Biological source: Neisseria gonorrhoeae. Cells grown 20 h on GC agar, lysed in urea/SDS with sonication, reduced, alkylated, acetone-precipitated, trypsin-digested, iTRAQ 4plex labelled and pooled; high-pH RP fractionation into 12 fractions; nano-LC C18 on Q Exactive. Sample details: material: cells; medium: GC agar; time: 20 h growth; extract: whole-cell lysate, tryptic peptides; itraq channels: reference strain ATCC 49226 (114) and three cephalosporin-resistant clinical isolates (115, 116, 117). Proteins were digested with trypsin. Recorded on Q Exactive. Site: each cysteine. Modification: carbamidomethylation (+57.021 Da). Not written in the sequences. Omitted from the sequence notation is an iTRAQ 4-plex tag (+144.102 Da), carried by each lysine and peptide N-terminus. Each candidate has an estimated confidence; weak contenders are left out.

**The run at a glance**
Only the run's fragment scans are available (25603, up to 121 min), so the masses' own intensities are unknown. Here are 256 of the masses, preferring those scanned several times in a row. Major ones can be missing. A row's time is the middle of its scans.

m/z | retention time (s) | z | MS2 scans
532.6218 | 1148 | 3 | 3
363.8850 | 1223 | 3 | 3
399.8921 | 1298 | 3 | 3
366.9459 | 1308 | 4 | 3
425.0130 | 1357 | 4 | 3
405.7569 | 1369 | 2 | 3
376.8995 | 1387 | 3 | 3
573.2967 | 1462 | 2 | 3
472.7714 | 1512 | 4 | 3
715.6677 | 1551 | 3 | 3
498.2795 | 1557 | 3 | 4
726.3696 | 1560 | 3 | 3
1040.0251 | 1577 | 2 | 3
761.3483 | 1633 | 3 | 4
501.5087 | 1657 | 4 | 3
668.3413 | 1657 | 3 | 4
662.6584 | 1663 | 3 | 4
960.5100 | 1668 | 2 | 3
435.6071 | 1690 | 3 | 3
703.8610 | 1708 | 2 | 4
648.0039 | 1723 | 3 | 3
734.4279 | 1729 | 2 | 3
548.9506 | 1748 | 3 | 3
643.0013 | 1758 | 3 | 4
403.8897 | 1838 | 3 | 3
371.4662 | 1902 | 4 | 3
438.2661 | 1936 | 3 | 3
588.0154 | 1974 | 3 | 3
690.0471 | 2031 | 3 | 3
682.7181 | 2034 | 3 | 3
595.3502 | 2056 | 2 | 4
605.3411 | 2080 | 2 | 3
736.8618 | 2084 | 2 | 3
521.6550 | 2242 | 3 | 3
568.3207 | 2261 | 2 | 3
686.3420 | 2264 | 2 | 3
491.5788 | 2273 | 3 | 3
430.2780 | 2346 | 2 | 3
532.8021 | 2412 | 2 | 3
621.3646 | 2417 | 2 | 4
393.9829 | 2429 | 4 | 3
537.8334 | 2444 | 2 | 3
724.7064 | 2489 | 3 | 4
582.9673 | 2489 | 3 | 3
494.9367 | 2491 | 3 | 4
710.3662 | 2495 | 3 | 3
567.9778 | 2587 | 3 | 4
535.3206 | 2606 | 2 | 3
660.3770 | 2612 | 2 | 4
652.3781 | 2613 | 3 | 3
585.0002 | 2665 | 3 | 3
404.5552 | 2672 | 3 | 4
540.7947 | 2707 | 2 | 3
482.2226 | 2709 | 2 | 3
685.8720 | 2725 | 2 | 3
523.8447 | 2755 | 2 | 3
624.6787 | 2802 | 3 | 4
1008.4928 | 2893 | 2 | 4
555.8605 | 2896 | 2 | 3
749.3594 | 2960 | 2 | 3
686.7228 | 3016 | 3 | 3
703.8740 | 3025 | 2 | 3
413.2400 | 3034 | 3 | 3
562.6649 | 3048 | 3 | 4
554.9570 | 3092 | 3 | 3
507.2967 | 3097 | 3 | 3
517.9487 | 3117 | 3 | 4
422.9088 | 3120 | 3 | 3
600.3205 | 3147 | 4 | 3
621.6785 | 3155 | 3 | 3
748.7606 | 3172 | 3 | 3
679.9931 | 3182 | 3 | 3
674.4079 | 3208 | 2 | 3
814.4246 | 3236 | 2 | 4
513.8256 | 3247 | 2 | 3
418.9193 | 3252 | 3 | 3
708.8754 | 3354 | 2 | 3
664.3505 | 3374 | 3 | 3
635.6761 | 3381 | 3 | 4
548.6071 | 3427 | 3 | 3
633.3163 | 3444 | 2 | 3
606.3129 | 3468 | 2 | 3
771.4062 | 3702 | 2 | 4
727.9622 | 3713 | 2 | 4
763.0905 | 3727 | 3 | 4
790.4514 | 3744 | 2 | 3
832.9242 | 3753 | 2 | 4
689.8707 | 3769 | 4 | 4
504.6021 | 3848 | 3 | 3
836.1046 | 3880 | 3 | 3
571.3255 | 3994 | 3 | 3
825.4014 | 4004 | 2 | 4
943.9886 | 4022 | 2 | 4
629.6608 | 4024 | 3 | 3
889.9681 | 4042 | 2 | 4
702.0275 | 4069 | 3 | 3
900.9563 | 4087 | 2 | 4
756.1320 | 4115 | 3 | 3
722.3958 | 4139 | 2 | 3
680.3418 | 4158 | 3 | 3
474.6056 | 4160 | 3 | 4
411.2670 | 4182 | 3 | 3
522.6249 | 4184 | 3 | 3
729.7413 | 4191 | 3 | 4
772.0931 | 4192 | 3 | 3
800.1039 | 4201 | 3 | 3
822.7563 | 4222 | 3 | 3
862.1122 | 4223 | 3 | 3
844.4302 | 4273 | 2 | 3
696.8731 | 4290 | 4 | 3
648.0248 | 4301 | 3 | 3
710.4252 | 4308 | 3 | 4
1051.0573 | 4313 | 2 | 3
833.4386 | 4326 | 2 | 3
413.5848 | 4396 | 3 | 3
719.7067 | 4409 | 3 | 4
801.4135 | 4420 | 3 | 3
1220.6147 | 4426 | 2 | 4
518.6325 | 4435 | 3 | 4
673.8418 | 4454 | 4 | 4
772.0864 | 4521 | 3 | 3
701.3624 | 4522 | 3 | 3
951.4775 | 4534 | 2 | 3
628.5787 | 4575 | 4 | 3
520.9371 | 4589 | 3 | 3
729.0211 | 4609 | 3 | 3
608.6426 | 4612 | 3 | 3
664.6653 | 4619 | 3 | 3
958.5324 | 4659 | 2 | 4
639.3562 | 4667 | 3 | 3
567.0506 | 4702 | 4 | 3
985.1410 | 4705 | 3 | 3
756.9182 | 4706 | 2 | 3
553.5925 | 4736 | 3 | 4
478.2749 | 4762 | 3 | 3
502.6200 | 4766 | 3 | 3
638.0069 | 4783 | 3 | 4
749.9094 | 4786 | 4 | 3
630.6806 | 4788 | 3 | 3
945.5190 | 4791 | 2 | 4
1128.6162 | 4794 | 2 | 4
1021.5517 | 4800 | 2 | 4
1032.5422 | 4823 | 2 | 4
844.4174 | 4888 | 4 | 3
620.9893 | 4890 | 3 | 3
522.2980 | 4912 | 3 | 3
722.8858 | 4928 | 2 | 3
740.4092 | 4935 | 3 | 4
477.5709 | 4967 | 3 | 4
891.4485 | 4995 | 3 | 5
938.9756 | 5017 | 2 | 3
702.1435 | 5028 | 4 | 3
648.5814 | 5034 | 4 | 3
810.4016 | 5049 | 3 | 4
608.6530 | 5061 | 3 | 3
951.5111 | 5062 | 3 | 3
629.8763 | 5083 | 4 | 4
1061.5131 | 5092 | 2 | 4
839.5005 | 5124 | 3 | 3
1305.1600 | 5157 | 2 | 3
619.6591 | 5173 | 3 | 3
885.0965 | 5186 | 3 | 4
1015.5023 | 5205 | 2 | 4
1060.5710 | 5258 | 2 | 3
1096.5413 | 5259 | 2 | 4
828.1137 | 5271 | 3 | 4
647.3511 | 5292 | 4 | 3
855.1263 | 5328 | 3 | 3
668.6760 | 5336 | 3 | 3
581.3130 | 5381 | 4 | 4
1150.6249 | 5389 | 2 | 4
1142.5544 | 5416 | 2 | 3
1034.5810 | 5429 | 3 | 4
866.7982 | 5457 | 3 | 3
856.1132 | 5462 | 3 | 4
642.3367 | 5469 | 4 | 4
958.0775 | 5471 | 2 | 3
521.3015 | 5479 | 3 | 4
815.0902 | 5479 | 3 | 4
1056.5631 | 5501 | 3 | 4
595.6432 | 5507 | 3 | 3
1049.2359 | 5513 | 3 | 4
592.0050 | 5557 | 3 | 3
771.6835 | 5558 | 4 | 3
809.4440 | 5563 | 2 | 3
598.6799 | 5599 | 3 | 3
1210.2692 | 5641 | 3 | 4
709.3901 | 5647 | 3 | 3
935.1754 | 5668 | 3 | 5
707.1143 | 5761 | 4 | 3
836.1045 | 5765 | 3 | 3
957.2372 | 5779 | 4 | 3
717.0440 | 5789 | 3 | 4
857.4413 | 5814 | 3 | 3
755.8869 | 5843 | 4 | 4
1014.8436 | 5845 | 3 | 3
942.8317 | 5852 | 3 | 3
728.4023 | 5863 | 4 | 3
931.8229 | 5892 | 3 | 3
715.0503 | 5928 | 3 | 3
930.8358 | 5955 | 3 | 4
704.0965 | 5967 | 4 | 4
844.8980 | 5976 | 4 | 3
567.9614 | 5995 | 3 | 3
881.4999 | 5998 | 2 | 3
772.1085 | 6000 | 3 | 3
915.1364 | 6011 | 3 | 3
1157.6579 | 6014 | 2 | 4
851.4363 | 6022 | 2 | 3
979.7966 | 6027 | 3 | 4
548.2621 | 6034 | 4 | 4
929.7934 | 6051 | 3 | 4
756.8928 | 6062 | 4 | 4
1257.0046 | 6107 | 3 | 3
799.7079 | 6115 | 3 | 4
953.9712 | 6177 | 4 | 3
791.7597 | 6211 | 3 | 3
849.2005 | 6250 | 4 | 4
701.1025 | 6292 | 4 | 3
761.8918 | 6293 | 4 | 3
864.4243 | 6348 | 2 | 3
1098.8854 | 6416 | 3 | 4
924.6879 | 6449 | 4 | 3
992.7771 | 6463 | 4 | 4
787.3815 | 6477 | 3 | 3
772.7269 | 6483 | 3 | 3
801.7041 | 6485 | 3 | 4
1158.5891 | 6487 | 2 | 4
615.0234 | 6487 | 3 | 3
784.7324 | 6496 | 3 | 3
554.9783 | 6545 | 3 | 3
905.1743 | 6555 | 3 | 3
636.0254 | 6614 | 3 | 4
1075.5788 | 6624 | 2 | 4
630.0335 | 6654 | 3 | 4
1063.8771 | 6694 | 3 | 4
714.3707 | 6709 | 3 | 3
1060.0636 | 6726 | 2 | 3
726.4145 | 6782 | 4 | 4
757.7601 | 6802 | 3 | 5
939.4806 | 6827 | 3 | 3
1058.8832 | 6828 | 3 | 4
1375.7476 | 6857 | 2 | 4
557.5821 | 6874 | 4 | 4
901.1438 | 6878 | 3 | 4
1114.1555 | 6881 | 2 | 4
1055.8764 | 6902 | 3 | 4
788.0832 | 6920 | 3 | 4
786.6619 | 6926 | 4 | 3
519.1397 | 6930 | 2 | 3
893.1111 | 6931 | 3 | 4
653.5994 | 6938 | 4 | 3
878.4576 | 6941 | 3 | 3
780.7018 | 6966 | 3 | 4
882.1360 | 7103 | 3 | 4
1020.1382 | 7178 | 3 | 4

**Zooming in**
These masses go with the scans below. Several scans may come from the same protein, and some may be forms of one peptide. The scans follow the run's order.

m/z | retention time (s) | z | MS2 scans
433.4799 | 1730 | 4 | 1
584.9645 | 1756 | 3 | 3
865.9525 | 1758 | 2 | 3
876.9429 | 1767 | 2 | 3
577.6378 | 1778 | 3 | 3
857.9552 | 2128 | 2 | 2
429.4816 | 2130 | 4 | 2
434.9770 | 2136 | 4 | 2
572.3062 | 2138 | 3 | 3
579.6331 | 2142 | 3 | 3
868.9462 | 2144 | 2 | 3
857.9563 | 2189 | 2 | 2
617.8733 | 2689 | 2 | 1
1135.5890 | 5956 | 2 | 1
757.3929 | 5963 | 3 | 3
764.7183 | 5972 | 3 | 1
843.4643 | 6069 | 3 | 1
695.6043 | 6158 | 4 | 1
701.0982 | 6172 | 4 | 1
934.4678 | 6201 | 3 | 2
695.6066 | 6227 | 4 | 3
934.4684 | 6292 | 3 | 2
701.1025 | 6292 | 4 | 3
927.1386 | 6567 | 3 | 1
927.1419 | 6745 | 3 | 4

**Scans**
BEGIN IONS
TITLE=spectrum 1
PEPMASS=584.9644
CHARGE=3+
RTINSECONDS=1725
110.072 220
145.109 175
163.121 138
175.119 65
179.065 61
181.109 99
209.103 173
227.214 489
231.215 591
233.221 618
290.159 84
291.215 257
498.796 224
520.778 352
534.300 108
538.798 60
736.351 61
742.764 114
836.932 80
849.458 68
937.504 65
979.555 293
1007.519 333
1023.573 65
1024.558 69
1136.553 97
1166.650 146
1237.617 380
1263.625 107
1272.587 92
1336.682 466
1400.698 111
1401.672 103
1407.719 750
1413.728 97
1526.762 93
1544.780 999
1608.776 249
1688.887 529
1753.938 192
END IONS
Top hit: HAVTEASPM(ox)LGGEK + a sodium ion in place of a proton (+21.982 Da) (site open) (very low)
Source protein: Small ribosomal subunit protein bS6 (rpsF, A0AB74EEX9), if the peptide is right
Identified fragments:
110.07 → imm(H)
145.11 → whole tag
291.22 → y1+
736.35 → y13++
849.46 → y7-CH4SO+
937.50 → b8+
1007.52 → y9-CH4SO+
1237.62 → y11-CH4SO+
1336.68 → y12-CH4SO+
1400.70 → y12+
1407.72 → y13-CH4SO+

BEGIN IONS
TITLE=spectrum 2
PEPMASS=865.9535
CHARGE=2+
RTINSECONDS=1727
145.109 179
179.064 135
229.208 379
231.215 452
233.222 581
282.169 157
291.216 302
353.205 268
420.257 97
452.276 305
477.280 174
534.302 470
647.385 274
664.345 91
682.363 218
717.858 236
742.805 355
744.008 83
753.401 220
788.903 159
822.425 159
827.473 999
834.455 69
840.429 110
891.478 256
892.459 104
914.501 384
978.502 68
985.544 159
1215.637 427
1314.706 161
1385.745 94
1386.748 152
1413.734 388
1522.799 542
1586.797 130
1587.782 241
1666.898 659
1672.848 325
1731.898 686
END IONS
Top hit: HAVTEASPM(ox)LGGEK (very high)
Source protein: Small ribosomal subunit protein bS6 (rpsF, A0AB74EEX9)
Identified fragments:
145.11 → whole tag
282.17 → b1+
291.22 → y1+
353.21 → b2+
420.26 → y2+
452.28 → b3+
477.28 → y3+
534.30 → y4+
647.39 → y5+
664.35 → b5-H2O+
682.36 → b5+
753.40 → b6+
822.43 → b7-H2O+
827.47 → y7-CH4SO+
840.43 → b7+
891.48 → y7+
914.50 → y8-CH4SO+
978.50 → y8+
985.54 → y9-CH4SO+
1215.64 → y11-CH4SO+
1314.71 → y12-CH4SO+
1385.75 → y13-CH4SO+
1386.75 → y13-CH4SO+ isotope

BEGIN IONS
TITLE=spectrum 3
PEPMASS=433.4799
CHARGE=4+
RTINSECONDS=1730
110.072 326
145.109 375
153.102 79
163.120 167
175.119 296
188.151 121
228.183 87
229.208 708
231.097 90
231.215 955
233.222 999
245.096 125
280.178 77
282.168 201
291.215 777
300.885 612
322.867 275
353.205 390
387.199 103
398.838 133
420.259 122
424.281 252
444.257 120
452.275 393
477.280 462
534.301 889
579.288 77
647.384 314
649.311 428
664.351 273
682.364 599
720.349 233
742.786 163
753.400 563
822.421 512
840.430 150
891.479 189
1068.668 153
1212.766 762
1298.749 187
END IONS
The same neutral mass as scan 2, in a different charge state and at about the same time. Shared peaks include scan 2's b6+, b7+, y1+, y2+, y3+, y4+, y5+ and y7+.
Top hit: HAVTEASPM(ox)LGGEK (very high)
Source protein: Small ribosomal subunit protein bS6 (rpsF, A0AB74EEX9)
Identified fragments:
110.07 → imm(H)
145.11 → whole tag
231.10 → TE internal
245.10 → PM(ox) internal
282.17 → b1+
291.22 → y1+
353.21 → b2+
420.26 → y2+
424.28 → a3+
452.28 → b3+
477.28 → y3+
534.30 → y4+
647.38 → y5+
664.35 → b5-H2O+
682.36 → b5+
753.40 → b6+
822.42 → b7-H2O+
840.43 → b7+
891.48 → y7+

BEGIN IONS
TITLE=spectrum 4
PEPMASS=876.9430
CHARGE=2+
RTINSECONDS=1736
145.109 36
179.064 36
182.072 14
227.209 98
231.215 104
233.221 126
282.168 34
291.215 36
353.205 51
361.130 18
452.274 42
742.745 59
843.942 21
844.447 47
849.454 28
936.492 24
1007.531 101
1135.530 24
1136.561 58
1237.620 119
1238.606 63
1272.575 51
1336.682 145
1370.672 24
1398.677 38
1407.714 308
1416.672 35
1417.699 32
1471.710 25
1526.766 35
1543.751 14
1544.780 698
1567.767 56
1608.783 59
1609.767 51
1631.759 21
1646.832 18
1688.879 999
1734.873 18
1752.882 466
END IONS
Top hit: HAVTEASPM(ox)LGGEK with a sodium ion in place of a proton (+21.982 Da); the site is not settled (very low)
Source protein: Small ribosomal subunit protein bS6 (rpsF, A0AB74EEX9), if the peptide is right
Identified fragments:
145.11 → whole tag
282.17 → b1+
291.22 → y1+
353.21 → b2+
452.27 → b3+
849.45 → y7-CH4SO+
936.49 → y8-CH4SO+
1007.53 → y9-CH4SO+
1136.56 → y10-CH4SO+
1237.62 → y11-CH4SO+
1336.68 → y12-CH4SO+
1398.68 → b13-CH4SO+
1407.71 → y13-CH4SO+
1471.71 → y13+
1752.88 → precursor+

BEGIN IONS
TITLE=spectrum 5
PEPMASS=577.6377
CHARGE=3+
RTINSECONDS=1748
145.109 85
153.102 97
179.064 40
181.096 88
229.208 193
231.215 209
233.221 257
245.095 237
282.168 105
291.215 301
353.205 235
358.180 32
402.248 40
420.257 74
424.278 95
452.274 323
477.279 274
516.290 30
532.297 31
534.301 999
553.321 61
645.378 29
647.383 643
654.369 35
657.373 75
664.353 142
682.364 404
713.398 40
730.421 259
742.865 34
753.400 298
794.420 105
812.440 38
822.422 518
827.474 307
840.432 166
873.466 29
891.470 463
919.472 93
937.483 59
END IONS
The same neutral mass as scan 3, at another charge and at about the same time. Shared peaks include scan 3's b6+, b7+, y1+, y2+, y3+, y4+, y5+ and y7+.
Top hit: HAVTEASPM(ox)LGGEK (very high)
Source protein: Small ribosomal subunit protein bS6 (rpsF, A0AB74EEX9)
Identified fragments:
145.11 → whole tag
245.10 → PM(ox) internal
282.17 → b1+
291.22 → y1+
353.21 → b2+
358.18 → PM(ox)L internal
402.25 → y2-H2O+
420.26 → y2+
424.28 → a3+
452.27 → b3+
477.28 → y3+
516.29 → y4-H2O+
534.30 → y4+
553.32 → b4+
647.38 → y5+
654.37 → a5+
664.35 → b5-H2O+
682.36 → b5+
730.42 → y6-CH4SO+
753.40 → b6+
794.42 → y6+
812.44 → a7+
822.42 → b7-H2O+
827.47 → y7-CH4SO+
840.43 → b7+
873.47 → y7-H2O+
891.47 → y7+
919.47 → b8-H2O+
937.48 → b8+

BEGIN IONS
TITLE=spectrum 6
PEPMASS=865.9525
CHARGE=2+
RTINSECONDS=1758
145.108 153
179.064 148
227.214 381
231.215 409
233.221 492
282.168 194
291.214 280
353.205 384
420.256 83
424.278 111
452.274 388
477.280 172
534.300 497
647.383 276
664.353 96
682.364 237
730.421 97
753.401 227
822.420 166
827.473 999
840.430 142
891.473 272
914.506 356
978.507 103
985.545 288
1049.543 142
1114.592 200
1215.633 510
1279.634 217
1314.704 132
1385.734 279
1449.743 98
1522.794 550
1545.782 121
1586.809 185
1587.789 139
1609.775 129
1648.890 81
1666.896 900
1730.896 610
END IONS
The same neutral mass as scan 3, at another charge and at about the same time. Shared peaks include that scan's b6+, b7+, y1+, y2+, y3+, y4+, y5+ and y7+.
Top hit: HAVTEASPM(ox)LGGEK (very high)
Source protein: Small ribosomal subunit protein bS6 (rpsF, A0AB74EEX9)
Identified fragments:
145.11 → whole tag
282.17 → b1+
291.21 → y1+
353.21 → b2+
420.26 → y2+
424.28 → a3+
452.27 → b3+
477.28 → y3+
534.30 → y4+
647.38 → y5+
664.35 → b5-H2O+
682.36 → b5+
730.42 → y6-CH4SO+
753.40 → b6+
822.42 → b7-H2O+
827.47 → y7-CH4SO+
840.43 → b7+
891.47 → y7+
914.51 → y8-CH4SO+
978.51 → y8+
985.55 → y9-CH4SO+
1049.54 → y9+
1114.59 → y10-CH4SO+
1215.63 → y11-CH4SO+
1279.63 → y11+
1314.70 → y12-CH4SO+
1385.73 → y13-CH4SO+
1449.74 → y13+
1730.90 → precursor+

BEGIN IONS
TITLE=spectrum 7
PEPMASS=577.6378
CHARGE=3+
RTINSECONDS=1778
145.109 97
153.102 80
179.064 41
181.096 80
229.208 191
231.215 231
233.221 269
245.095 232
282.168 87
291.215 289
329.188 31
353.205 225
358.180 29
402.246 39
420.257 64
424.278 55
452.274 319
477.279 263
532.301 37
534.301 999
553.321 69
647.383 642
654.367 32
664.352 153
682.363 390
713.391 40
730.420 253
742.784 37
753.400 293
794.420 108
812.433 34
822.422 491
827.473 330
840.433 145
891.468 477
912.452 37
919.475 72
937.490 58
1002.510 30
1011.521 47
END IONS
The same precursor as scan 5. Shared peaks include that scan's b8+, y1+, y2+, y3+, y4+, y5+, y6+ and y7+.
Top hit: HAVTEASPM(ox)LGGEK (very high)
Source protein: Small ribosomal subunit protein bS6 (rpsF, A0AB74EEX9)
Identified fragments:
145.11 → whole tag
245.10 → PM(ox) internal
282.17 → b1+
291.22 → y1+
353.21 → b2+
358.18 → PM(ox)L internal
402.25 → y2-H2O+
420.26 → y2+
424.28 → a3+
452.27 → b3+
477.28 → y3+
534.30 → y4+
553.32 → b4+
647.38 → y5+
654.37 → a5+
664.35 → b5-H2O+
682.36 → b5+
730.42 → y6-CH4SO+
753.40 → b6+
794.42 → y6+
812.43 → a7+
822.42 → b7-H2O+
827.47 → y7-CH4SO+
840.43 → b7+
891.47 → y7+
919.48 → b8-H2O+
937.49 → b8+

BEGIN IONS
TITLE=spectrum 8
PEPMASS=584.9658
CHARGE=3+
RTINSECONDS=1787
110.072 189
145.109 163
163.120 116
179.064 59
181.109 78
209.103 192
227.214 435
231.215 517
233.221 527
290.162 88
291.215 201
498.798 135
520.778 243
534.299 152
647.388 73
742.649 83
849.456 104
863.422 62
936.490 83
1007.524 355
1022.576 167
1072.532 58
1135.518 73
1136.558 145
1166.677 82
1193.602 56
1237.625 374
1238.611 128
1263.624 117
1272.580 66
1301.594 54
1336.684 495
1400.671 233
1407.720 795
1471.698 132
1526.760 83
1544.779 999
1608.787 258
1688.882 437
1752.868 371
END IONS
Top hit: HAVTEASPM(ox)LGGEK + a sodium ion in place of a proton (+21.982 Da) (site open) (low)
Source protein: Small ribosomal subunit protein bS6 (rpsF, A0AB74EEX9), if the peptide is right
Identified fragments:
110.07 → imm(H)
145.11 → whole tag
291.22 → y1+
534.30 → y4+
647.39 → y5+
1136.56 → y10-CH4SO+
1301.59 → y11+
1336.68 → y12-CH4SO+
1400.67 → y12+
1407.72 → y13-CH4SO+
1471.70 → y13+
1752.87 → precursor+

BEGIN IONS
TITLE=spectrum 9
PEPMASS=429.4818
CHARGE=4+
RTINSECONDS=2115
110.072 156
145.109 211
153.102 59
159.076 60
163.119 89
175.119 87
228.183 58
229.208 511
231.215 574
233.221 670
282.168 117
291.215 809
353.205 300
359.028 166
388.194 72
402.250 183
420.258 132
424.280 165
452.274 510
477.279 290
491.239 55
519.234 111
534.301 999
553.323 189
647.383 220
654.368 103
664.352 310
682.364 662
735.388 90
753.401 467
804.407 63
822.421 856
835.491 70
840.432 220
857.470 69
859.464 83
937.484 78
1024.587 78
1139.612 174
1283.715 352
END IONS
Relative to scan 6, the neutral mass is about 15.99 Da lighter. The peaks in common include scan 6's b5+, b6+, b7+, y1+, y2+, y3+, y4+ and y5+.
Top hit: HAVTEASPMLGGEK (very high)
Source protein: Small ribosomal subunit protein bS6 (rpsF, A0AB74EEX9)
Identified fragments:
110.07 → imm(H)
145.11 → whole tag
159.08 → AS internal
282.17 → b1+
291.22 → y1+
353.21 → b2+
402.25 → y2-H2O+
420.26 → y2+
424.28 → a3+
452.27 → b3+
477.28 → y3+
534.30 → y4+
553.32 → b4+
647.38 → y5+
654.37 → a5+
664.35 → b5-H2O+
682.36 → b5+
735.39 → b6-H2O+
753.40 → b6+
822.42 → b7-H2O+
840.43 → b7+
857.47 → y7-H2O+
937.48 → b8+

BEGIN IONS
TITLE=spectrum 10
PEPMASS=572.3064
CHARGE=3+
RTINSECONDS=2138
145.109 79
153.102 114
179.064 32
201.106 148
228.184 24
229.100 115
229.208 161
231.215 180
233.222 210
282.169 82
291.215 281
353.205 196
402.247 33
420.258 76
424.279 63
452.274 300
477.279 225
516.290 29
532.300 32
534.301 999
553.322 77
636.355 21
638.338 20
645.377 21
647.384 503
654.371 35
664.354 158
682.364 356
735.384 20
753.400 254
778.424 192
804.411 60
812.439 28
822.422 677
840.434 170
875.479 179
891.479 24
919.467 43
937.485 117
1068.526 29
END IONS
The same neutral mass as scan 9, at another charge and at about the same time. Recurring here: scan 9's b6+, b7+, b8+, y1+, y2+, y3+, y4+ and y5+.
Top hit: HAVTEASPMLGGEK (very high)
Source protein: Small ribosomal subunit protein bS6 (rpsF, A0AB74EEX9)
Identified fragments:
145.11 → whole tag
201.11 → PM-CO internal
229.10 → PM internal
282.17 → b1+
291.22 → y1+
353.21 → b2+
402.25 → y2-H2O+
420.26 → y2+
424.28 → a3+
452.27 → b3+
477.28 → y3+
516.29 → y4-H2O+
534.30 → y4+
553.32 → b4+
647.38 → y5+
654.37 → a5+
664.35 → b5-H2O+
682.36 → b5+
735.38 → b6-H2O+
753.40 → b6+
778.42 → y6+
812.44 → a7+
822.42 → b7-H2O+
840.43 → b7+
875.48 → y7+
919.47 → b8-H2O+
937.49 → b8+
1068.53 → b9+

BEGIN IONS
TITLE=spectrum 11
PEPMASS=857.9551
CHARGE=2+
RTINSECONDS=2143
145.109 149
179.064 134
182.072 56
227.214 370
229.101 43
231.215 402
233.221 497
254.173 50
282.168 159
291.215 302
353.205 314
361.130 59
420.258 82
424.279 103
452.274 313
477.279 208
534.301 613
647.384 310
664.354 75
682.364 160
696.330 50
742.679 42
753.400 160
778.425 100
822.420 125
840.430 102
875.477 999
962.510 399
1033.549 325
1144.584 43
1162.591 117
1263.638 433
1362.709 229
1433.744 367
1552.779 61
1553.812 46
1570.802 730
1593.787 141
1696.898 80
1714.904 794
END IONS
Same neutral mass as scan 10, in a different charge state and at about the same time. The peaks in common include scan 10's b7+, y1+, y2+, y3+, y4+, y5+, y6+ and y7+.
Top hit: HAVTEASPMLGGEK (very high)
Source protein: Small ribosomal subunit protein bS6 (rpsF, A0AB74EEX9)
Identified fragments:
145.11 → whole tag
229.10 → PM internal
254.17 → a1+
282.17 → b1+
291.22 → y1+
353.21 → b2+
420.26 → y2+
424.28 → a3+
452.27 → b3+
477.28 → y3+
534.30 → y4+
647.38 → y5+
664.35 → b5-H2O+
682.36 → b5+
753.40 → b6+
778.43 → y6+
822.42 → b7-H2O+
840.43 → b7+
875.48 → y7+
962.51 → y8+
1033.55 → y9+
1144.58 → y10-H2O+
1162.59 → y10+
1263.64 → y11+
1362.71 → y12+
1433.74 → y13+
1714.90 → precursor+

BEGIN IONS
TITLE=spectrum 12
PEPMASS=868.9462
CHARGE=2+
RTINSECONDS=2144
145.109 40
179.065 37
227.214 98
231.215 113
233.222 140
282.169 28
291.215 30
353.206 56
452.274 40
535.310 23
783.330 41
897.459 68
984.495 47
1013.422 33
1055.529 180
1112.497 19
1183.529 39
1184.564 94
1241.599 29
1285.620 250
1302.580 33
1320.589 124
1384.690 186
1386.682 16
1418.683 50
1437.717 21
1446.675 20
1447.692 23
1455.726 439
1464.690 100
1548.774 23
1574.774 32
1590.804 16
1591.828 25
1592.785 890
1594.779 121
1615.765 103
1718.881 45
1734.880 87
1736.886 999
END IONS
Top hit: no confident match

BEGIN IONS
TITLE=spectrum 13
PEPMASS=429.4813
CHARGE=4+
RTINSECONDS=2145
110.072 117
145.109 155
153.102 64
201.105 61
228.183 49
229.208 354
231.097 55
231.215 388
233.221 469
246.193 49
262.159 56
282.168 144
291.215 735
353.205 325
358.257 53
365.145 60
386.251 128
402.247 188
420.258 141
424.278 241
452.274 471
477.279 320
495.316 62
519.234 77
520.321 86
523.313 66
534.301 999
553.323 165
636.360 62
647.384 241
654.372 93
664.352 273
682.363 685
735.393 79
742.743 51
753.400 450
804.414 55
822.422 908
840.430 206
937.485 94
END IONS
The same neutral mass as scan 11, in a different charge state and at about the same time. Recurring here: scan 11's b5+, b6+, b7+, y1+, y2+, y3+, y4+ and y5+.
Top hit: HAVTEASPMLGGEK (very high)
Source protein: Small ribosomal subunit protein bS6 (rpsF, A0AB74EEX9)
Identified fragments:
110.07 → imm(H)
145.11 → whole tag
231.10 → TE internal
282.17 → b1+
291.22 → y1+
353.21 → b2+
402.25 → y2-H2O+
420.26 → y2+
424.28 → a3+
452.27 → b3+
477.28 → y3+
534.30 → y4+
553.32 → b4+
647.38 → y5+
654.37 → a5+
664.35 → b5-H2O+
682.36 → b5+
735.39 → b6-H2O+
753.40 → b6+
822.42 → b7-H2O+
840.43 → b7+
937.49 → b8+

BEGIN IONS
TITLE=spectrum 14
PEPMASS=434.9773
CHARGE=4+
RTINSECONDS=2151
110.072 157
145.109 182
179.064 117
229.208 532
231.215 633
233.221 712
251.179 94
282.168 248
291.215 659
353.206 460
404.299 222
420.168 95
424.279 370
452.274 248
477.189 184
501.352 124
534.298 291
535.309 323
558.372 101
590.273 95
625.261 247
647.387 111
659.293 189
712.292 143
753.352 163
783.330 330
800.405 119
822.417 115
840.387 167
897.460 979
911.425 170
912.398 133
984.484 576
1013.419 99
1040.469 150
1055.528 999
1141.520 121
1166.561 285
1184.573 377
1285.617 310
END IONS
Top hit: unknown

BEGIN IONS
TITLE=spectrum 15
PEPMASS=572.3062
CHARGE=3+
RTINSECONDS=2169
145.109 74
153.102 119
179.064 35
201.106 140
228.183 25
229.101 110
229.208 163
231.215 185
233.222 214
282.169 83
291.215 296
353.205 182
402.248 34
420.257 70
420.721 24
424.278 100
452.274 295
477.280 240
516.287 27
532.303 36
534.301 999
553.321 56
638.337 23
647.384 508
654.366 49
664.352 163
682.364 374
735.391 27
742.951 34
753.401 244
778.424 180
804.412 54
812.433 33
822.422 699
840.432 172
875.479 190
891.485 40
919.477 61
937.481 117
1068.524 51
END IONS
The same precursor as scan 10. Shared peaks include scan 10's b9+, y1+, y2+, y3+, y4+, y5+, y6+ and y7+.
Top hit: HAVTEASPMLGGEK (very high)
Source protein: Small ribosomal subunit protein bS6 (rpsF, A0AB74EEX9)
Identified fragments:
145.11 → whole tag
201.11 → PM-CO internal
229.10 → PM internal
282.17 → b1+
291.22 → y1+
353.21 → b2+
402.25 → y2-H2O+
420.26 → y2+
420.72 → b7++
424.28 → a3+
452.27 → b3+
477.28 → y3+
516.29 → y4-H2O+
534.30 → y4+
553.32 → b4+
647.38 → y5+
654.37 → a5+
664.35 → b5-H2O+
682.36 → b5+
735.39 → b6-H2O+
753.40 → b6+
778.42 → y6+
812.43 → a7+
822.42 → b7-H2O+
840.43 → b7+
875.48 → y7+
919.48 → b8-H2O+
937.48 → b8+
1068.52 → b9+

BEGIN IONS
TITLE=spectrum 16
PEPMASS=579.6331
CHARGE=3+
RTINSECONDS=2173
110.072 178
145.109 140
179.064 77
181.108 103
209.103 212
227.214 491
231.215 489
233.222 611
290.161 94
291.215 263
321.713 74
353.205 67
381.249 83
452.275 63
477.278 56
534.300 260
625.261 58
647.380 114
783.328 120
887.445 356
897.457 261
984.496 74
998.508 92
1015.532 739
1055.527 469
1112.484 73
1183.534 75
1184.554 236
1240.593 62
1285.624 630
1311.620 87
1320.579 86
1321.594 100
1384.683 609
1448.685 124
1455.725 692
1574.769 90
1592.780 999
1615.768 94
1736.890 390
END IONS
Top hit: unknown

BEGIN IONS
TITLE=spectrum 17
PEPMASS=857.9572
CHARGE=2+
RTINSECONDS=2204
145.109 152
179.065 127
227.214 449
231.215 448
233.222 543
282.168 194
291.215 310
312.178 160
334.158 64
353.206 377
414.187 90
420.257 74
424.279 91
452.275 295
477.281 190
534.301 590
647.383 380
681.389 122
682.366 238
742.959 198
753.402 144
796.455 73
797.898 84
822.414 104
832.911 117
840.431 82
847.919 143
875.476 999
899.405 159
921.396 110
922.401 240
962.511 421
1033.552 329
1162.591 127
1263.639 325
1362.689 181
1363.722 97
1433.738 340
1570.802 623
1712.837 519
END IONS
The same neutral mass as scan 9, in a different charge state. Shared peaks include that scan's b5+, b6+, b7+, y1+, y2+, y3+, y4+ and y5+.
Top hit: HAVTEASPMLGGEK (very high)
Source protein: Small ribosomal subunit protein bS6 (rpsF, A0AB74EEX9)
Identified fragments:
145.11 → whole tag
282.17 → b1+
291.22 → y1+
353.21 → b2+
420.26 → y2+
424.28 → a3+
452.28 → b3+
477.28 → y3+
534.30 → y4+
647.38 → y5+
682.37 → b5+
753.40 → b6+
822.41 → b7-H2O+
840.43 → b7+
875.48 → y7+
962.51 → y8+
1033.55 → y9+
1162.59 → y10+
1263.64 → y11+
1362.69 → y12+
1433.74 → y13+

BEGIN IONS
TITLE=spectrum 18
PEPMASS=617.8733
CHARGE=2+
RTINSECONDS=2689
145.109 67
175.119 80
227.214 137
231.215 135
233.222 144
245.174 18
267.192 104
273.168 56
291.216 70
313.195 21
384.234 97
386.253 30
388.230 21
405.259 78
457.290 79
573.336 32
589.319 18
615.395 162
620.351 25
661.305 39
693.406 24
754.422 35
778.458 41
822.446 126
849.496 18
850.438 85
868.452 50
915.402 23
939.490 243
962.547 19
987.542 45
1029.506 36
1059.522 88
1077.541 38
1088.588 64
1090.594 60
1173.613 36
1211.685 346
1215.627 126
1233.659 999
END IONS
Top hit: QLAYPINK (very high)
Source protein: Small ribosomal subunit protein bS6 (rpsF, A0AB74EEX9)
Identified fragments:
145.11 → whole tag
245.17 → a1+
273.17 → b1+
291.22 → y1+
386.25 → b2+
388.23 → y2-NH3+
405.26 → y2+
457.29 → b3+
615.40 → y4+
620.35 → b4+
778.46 → y5+
849.50 → y6+

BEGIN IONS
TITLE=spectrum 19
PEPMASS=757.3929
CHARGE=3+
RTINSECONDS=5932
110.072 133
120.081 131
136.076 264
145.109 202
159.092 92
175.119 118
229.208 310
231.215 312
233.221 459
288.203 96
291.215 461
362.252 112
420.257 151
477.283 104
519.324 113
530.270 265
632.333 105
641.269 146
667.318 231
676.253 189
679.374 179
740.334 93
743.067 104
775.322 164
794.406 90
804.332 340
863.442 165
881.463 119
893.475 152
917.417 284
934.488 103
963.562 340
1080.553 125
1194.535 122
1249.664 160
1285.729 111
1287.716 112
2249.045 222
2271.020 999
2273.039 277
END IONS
Top hit: M(ox)EGYYLYNIPSLFVEK (very high)
Source protein: Porin protein IB (Q50936)
Identified fragments:
120.08 → imm(F)
136.08 → imm(Y)
145.11 → whole tag
291.22 → y1+
420.26 → y2+
519.32 → y3+
641.27 → b4+
740.33 → b5-CH4SO+
804.33 → b5+
917.42 → b6+
963.56 → y7+

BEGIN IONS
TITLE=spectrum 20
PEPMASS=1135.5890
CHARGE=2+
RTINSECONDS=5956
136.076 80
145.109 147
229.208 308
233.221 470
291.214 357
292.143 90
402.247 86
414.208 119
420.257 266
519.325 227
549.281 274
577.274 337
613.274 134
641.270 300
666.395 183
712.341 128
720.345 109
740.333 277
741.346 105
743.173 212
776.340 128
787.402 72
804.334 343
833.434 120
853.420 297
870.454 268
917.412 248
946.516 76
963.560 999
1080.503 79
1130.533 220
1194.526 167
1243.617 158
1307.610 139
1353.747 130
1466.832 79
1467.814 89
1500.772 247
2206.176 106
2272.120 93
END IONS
Same neutral mass as scan 19, at another charge and at about the same time. Shared peaks include scan 19's b4+, b5+, b6+, y1+, y2+, y3+ and y7+.
Top hit: M(ox)EGYYLYNIPSLFVEK (very high)
Source protein: Porin protein IB (Q50936)
Identified fragments:
136.08 → imm(Y)
145.11 → whole tag
291.21 → y1+
292.14 → b1+
402.25 → y2-H2O+
414.21 → b3-CH4SO+
420.26 → y2+
519.33 → y3+
577.27 → b4-CH4SO+
613.27 → a4+
641.27 → b4+
666.40 → y4+
740.33 → b5-CH4SO+
776.34 → a5+
804.33 → b5+
853.42 → b6-CH4SO+
917.41 → b6+
963.56 → y7+
1194.53 → b8+
1307.61 → b9+
1353.75 → y10+
1466.83 → y11+

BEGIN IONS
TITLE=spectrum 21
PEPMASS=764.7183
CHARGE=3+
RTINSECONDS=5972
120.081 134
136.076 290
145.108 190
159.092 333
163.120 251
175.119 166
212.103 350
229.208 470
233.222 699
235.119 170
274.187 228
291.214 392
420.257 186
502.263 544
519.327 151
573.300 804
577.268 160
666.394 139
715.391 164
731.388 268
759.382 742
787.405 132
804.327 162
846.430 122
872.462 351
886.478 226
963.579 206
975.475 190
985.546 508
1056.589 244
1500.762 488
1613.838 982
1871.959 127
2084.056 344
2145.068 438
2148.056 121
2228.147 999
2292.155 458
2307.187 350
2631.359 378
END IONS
Top hit: unidentified

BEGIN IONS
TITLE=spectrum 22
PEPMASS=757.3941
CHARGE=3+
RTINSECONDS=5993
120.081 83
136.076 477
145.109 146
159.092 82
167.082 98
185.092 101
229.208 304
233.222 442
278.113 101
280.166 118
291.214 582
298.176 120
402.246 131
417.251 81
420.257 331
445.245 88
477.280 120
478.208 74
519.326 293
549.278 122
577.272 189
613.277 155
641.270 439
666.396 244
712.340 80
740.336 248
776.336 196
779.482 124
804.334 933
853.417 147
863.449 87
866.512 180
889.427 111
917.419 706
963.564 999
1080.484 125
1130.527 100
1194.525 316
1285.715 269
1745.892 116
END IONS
Same neutral mass as scan 20, in a different charge state. The peaks in common include scan 20's b5+, b6+, b8+, y1+, y2+, y3+, y4+ and y7+.
Top hit: M(ox)EGYYLYNIPSLFVEK (very high)
Source protein: Porin protein IB (Q50936)
Identified fragments:
120.08 → imm(F)
136.08 → imm(Y)
145.11 → whole tag
167.08 → PS-H2O internal
185.09 → PS internal
278.11 → YN internal
280.17 → IPS-H2O internal
291.21 → y1+
298.18 → IPS internal
402.25 → y2-H2O+
420.26 → y2+
445.25 → PSLF internal
478.21 → b3+
519.33 → y3+
577.27 → b4-CH4SO+
613.28 → a4+
641.27 → b4+
666.40 → y4+
740.34 → b5-CH4SO+
776.34 → a5+
779.48 → y5+
804.33 → b5+
853.42 → b6-CH4SO+
866.51 → y6+
889.43 → a6+
917.42 → b6+
963.56 → y7+
1080.48 → b7+
1130.53 → b8-CH4SO+
1194.53 → b8+

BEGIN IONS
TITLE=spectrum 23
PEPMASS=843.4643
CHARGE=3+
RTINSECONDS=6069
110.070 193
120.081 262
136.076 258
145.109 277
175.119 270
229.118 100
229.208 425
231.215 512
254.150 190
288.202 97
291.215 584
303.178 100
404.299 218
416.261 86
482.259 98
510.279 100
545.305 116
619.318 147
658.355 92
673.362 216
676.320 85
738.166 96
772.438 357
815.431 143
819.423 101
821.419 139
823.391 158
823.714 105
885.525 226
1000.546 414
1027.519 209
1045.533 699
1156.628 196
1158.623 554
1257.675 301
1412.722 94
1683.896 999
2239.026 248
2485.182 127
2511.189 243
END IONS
Top hit: unidentified

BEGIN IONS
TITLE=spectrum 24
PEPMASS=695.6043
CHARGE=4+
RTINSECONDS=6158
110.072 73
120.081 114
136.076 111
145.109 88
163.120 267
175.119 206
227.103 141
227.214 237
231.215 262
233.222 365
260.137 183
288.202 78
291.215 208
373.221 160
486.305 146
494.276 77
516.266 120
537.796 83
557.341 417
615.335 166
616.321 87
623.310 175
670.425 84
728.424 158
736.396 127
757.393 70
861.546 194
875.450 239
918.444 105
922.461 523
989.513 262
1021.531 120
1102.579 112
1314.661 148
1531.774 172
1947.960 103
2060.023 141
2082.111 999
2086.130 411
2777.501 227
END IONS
Top hit: AHYVLM(ox)NIETTPEVVGELETAFR (high)
Source protein: Small ribosomal subunit protein bS6 (rpsF, A0AB74EEX9)
Identified fragments:
110.07 → imm(H)
120.08 → imm(F)
136.08 → imm(Y)
145.11 → whole tag
175.12 → y1+
494.28 → y4+
516.27 → b3+
615.34 → b4+
616.32 → b9++
623.31 → y5+
728.42 → b5+
736.40 → y6+
875.45 → b6+
922.46 → y8+
989.51 → b7+
1021.53 → y9+
1102.58 → b8+
1314.66 → b10-H2O+
1531.77 → y14-NH3+

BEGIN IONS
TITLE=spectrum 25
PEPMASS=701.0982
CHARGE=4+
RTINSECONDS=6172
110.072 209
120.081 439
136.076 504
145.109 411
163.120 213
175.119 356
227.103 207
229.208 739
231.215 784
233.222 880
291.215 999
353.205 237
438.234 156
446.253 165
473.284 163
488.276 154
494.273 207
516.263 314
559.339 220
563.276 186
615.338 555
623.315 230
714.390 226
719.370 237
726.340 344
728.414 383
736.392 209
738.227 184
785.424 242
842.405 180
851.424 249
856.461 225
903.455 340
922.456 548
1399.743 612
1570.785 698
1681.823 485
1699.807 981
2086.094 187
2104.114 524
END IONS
Compared with scan 24, the neutral mass is about 21.98 Da heavier. Recurring here: scan 24's b3+, b4+, b5+, y1+, y4+, y5+, y6+ and y8+.
Top hit: AHYVLM(ox)NIETTPEVVGELETAFR and a sodium ion in place of a proton (+21.982 Da), position not fixed by the fragments (high)
Source protein: Small ribosomal subunit protein bS6 (rpsF, A0AB74EEX9)
Identified fragments:
110.07 → imm(H)
120.08 → imm(F)
136.08 → imm(Y)
145.11 → whole tag
175.12 → y1+
353.21 → b2+
438.23 → b6++
488.28 → a3+
494.27 → y4+
516.26 → b3+
615.34 → b4+
623.32 → y5+
719.37 → y6-NH3+
728.41 → b5+
736.39 → y6+
922.46 → y8+
1570.79 → y14+
1681.82 → b13+
1699.81 → y15+

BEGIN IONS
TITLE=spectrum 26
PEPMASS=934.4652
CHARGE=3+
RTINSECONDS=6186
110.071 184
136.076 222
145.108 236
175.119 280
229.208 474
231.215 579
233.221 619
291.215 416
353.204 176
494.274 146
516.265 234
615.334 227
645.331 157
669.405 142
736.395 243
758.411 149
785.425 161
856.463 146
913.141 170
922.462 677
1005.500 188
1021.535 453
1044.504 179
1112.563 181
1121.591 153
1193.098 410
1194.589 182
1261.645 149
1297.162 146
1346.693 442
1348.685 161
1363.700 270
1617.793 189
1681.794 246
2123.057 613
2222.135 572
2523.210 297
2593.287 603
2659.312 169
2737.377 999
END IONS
Top hit: AHYVLM(ox)NIETTPEVVGELETAFR and a sodium ion in place of a proton (+21.982 Da), position not fixed by the fragments (low)
Source protein: Small ribosomal subunit protein bS6 (rpsF, A0AB74EEX9), if the peptide is right
Identified fragments:
110.07 → imm(H)
136.08 → imm(Y)
145.11 → whole tag
175.12 → y1+
353.20 → b2+
494.27 → y4+
516.27 → b3+
615.33 → b4+
736.40 → y6+
922.46 → y8+
1021.54 → y9+
1617.79 → b13-CH4SO+
1681.79 → b13+
2123.06 → y19-CH4SO+
2222.14 → y20-CH4SO+

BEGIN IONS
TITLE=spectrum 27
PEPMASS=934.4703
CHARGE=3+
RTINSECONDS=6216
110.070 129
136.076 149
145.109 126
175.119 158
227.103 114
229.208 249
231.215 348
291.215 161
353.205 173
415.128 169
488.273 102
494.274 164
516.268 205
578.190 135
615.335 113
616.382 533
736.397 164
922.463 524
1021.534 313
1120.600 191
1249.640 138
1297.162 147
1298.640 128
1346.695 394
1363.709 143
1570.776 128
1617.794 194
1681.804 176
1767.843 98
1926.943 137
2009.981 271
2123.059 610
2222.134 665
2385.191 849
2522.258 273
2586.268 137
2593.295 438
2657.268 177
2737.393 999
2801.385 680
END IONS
Same neutral mass as scan 25, in a different charge state. A modification may sit on another residue here, which would move the fragments between the two sites. The peaks in common include scan 25's b2+, b3+, b4+, b13+, y1+, y4+, y6+ and y8+.
Top hit: AHYVLM(ox)NIETTPEVVGELETAFR and a sodium ion in place of a proton (+21.982 Da), position not fixed by the fragments (high)
Source protein: Small ribosomal subunit protein bS6 (rpsF, A0AB74EEX9)
Identified fragments:
110.07 → imm(H)
136.08 → imm(Y)
145.11 → whole tag
175.12 → y1+
353.21 → b2+
488.27 → a3+
494.27 → y4+
516.27 → b3+
615.34 → b4+
736.40 → y6+
922.46 → y8+
1021.53 → y9+
1120.60 → y10+
1249.64 → y11+
1346.70 → y12+
1617.79 → b13-CH4SO+
1681.80 → b13+
1926.94 → y17+
2009.98 → y18-CH4SO+
2123.06 → y19-CH4SO+
2222.13 → y20-CH4SO+
2385.19 → y21-CH4SO+
2522.26 → y22-CH4SO+
2586.27 → y22+
2801.39 → precursor+

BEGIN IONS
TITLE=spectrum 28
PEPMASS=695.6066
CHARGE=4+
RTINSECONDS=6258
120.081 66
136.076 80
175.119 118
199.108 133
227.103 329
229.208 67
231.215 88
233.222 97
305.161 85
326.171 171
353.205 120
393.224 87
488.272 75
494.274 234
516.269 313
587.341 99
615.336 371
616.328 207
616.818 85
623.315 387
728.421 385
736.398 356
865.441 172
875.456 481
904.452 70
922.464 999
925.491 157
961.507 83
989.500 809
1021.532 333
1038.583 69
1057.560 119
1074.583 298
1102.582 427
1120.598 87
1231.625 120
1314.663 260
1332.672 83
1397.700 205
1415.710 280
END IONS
The same precursor as scan 24, but 2 min later. Shared peaks include that scan's b7+, b8+, y1+, y4+, y5+, y6+, y8+ and y9+.
Top hit: AHYVLM(ox)NIETTPEVVGELETAFR (very high)
Source protein: Small ribosomal subunit protein bS6 (rpsF, A0AB74EEX9)
Identified fragments:
120.08 → imm(F)
136.08 → imm(Y)
175.12 → y1+
199.11 → TP internal
227.10 → PE internal
305.16 → y2-NH3+
326.17 → PEV internal
353.21 → b2+
393.22 → y3+
488.27 → a3+
494.27 → y4+
516.27 → b3+
587.34 → a4+
615.34 → b4+
623.32 → y5+
728.42 → b5+
736.40 → y6+
865.44 → y7+
875.46 → b6+
904.45 → y8-H2O+
922.46 → y8+
961.51 → a7+
989.50 → b7+
1021.53 → y9+
1038.58 → b8-CH4SO+
1074.58 → a8+
1102.58 → b8+
1120.60 → y10+
1231.63 → b9+
1314.66 → b10-H2O+
1332.67 → b10+
1415.71 → b11-H2O+

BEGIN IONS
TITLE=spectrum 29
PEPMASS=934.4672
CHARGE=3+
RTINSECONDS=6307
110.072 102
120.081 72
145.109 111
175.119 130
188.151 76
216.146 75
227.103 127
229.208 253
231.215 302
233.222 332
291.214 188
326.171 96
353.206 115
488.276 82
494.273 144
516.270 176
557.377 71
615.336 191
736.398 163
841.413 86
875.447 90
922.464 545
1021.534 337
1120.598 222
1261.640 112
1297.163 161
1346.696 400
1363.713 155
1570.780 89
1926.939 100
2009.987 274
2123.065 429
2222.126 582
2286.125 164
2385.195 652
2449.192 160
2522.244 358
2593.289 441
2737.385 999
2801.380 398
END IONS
Same precursor as scan 27, but 2 min later. Recurring here: scan 27's y1+, y4+, y6+, y8+, y9+, y10+, y12+ and y17+.
Top hit: AHYVLM(ox)NIETTPEVVGELETAFR and a sodium ion in place of a proton (+21.982 Da), position not fixed by the fragments (high)
Source protein: Small ribosomal subunit protein bS6 (rpsF, A0AB74EEX9)
Identified fragments:
110.07 → imm(H)
120.08 → imm(F)
145.11 → whole tag
175.12 → y1+
188.15 → a1+
216.15 → b1+
326.17 → PEV internal
353.21 → b2+
488.28 → a3+
494.27 → y4+
516.27 → b3+
615.34 → b4+
736.40 → y6+
922.46 → y8+
1021.53 → y9+
1120.60 → y10+
1346.70 → y12+
1926.94 → y17+
2009.99 → y18-CH4SO+
2123.07 → y19-CH4SO+
2222.13 → y20-CH4SO+
2286.13 → y20+
2385.20 → y21-CH4SO+
2449.19 → y21+
2522.24 → y22-CH4SO+
2801.38 → precursor+

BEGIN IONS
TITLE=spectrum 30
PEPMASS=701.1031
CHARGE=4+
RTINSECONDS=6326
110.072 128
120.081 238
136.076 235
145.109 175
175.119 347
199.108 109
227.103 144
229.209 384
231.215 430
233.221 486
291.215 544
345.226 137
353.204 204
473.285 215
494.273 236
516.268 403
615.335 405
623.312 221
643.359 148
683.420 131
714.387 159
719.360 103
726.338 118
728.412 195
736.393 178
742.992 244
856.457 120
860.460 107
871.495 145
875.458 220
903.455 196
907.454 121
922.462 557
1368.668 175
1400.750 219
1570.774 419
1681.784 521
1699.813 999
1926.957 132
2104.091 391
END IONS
Same neutral mass as scan 29, in a different charge state and at about the same time. A modification may sit on another residue here, which would move the fragments between the two sites. Shared peaks include that scan's b2+, b3+, b4+, y1+, y4+, y6+, y8+ and y17+.
Top hit: AHYVLM(ox)NIETTPEVVGELETAFR plus a sodium ion in place of a proton (+21.982 Da), site not determined (high)
Source protein: Small ribosomal subunit protein bS6 (rpsF, A0AB74EEX9)
Identified fragments:
110.07 → imm(H)
120.08 → imm(F)
136.08 → imm(Y)
145.11 → whole tag
175.12 → y1+
199.11 → TP internal
353.20 → b2+
494.27 → y4+
516.27 → b3+
615.34 → b4+
623.31 → y5+
719.36 → y6-NH3+
728.41 → b5+
736.39 → y6+
875.46 → b6+
922.46 → y8+
1368.67 → y12+
1570.77 → y14+
1681.78 → b13+
1699.81 → y15+
1926.96 → y17+

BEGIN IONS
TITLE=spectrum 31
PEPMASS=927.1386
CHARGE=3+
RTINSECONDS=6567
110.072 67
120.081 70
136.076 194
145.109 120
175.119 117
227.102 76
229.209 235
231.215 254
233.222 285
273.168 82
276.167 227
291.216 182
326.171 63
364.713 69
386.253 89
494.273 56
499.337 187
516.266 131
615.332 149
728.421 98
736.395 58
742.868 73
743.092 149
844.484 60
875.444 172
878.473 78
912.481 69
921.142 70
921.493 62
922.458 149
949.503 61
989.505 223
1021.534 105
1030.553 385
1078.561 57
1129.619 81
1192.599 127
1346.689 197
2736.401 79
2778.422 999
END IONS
Same neutral mass as scan 28, at another charge, but 5 min later. Shared peaks include that scan's b5+, b6+, b7+, y1+, y4+, y6+, y8+ and y9+.
Top hit: AHYVLM(ox)NIETTPEVVGELETAFR (very high)
Source protein: Small ribosomal subunit protein bS6 (rpsF, A0AB74EEX9)
Identified fragments:
110.07 → imm(H)
120.08 → imm(F)
136.08 → imm(Y)
145.11 → whole tag
175.12 → y1+
326.17 → PEV internal
364.71 → b5++
494.27 → y4+
516.27 → b3+
615.33 → b4+
728.42 → b5+
736.40 → y6+
875.44 → b6+
921.14 → precursor-H2O+++
922.46 → y8+
989.51 → b7+
1021.53 → y9+
1346.69 → y12+

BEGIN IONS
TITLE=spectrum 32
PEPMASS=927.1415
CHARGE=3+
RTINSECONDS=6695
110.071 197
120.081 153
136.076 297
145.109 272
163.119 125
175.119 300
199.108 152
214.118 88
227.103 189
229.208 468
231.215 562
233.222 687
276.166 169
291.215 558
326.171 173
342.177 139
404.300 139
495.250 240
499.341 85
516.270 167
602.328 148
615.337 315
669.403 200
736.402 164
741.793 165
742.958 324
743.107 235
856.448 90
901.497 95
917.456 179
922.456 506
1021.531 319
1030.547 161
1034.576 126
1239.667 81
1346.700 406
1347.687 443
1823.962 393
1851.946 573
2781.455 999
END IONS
The same neutral mass as scan 28, in a different charge state, but 7 min later. Recurring here: scan 28's b3+, b4+, y1+, y6+, y8+ and y9+.
Top hit: AHYVLM(ox)NIETTPEVVGELETAFR (high)
Source protein: Small ribosomal subunit protein bS6 (rpsF, A0AB74EEX9)
Identified fragments:
110.07 → imm(H)
120.08 → imm(F)
136.08 → imm(Y)
145.11 → whole tag
175.12 → y1+
326.17 → PEV internal
495.25 → b7++
516.27 → b3+
615.34 → b4+
736.40 → y6+
922.46 → y8+
1021.53 → y9+
1346.70 → y12+

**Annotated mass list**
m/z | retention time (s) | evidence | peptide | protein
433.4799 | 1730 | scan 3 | HAVTEASPM(ox)LGGEK | rpsF
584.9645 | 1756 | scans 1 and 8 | HAVTEASPM(ox)LGGEK plus a sodium ion in place of a proton (+21.982 Da), site not determined (only a guess) | rpsF, if the peptide is right
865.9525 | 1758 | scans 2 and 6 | HAVTEASPM(ox)LGGEK | rpsF
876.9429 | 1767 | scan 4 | HAVTEASPM(ox)LGGEK with a sodium ion in place of a proton (+21.982 Da) (unlocalised) (only a guess) | rpsF, if the peptide is right
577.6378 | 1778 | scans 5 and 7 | HAVTEASPM(ox)LGGEK | rpsF
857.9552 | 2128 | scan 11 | HAVTEASPMLGGEK | rpsF
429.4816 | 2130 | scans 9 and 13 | HAVTEASPMLGGEK | rpsF
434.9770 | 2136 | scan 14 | unlabelled | -
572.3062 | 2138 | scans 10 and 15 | HAVTEASPMLGGEK | rpsF
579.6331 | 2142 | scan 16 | unlabelled | -
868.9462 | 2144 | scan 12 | unlabelled | -
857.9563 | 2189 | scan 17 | HAVTEASPMLGGEK | rpsF
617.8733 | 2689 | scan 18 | QLAYPINK | rpsF
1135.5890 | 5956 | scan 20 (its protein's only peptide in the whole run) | M(ox)EGYYLYNIPSLFVEK | Porin protein IB (Q50936) (rests on one peptide)
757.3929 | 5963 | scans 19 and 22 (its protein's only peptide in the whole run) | M(ox)EGYYLYNIPSLFVEK | Porin protein IB (Q50936) (rests on one peptide)
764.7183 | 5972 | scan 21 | unlabelled | -
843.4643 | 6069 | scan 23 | unlabelled | -
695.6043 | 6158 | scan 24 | AHYVLM(ox)NIETTPEVVGELETAFR | rpsF
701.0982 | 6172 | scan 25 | AHYVLM(ox)NIETTPEVVGELETAFR with a sodium ion in place of a proton (+21.982 Da); the site is not settled | rpsF
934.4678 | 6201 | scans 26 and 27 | AHYVLM(ox)NIETTPEVVGELETAFR, carrying a sodium ion in place of a proton (+21.982 Da) at an undetermined site | rpsF
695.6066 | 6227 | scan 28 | AHYVLM(ox)NIETTPEVVGELETAFR | rpsF
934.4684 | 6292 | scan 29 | AHYVLM(ox)NIETTPEVVGELETAFR with a sodium ion in place of a proton (+21.982 Da) (unlocalised) | rpsF
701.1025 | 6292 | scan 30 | AHYVLM(ox)NIETTPEVVGELETAFR with a sodium ion in place of a proton (+21.982 Da); the site is not settled | rpsF
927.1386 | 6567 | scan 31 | AHYVLM(ox)NIETTPEVVGELETAFR | rpsF
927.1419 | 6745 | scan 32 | AHYVLM(ox)NIETTPEVVGELETAFR | rpsF

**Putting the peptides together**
- Scans 2, 3, 5, 6, 7, 9, 10, 11, 13, 15, 17, 18, 24, 25, 27, 28, 29, 30, 31 and 32: 3 peptides of Small ribosomal subunit protein bS6 (rpsF, A0AB74EEX9). These scans cover residues 46-53, 57-79 and 94-107 of its 122 residues. Scans 1, 4, 8 and 26 may belong here too.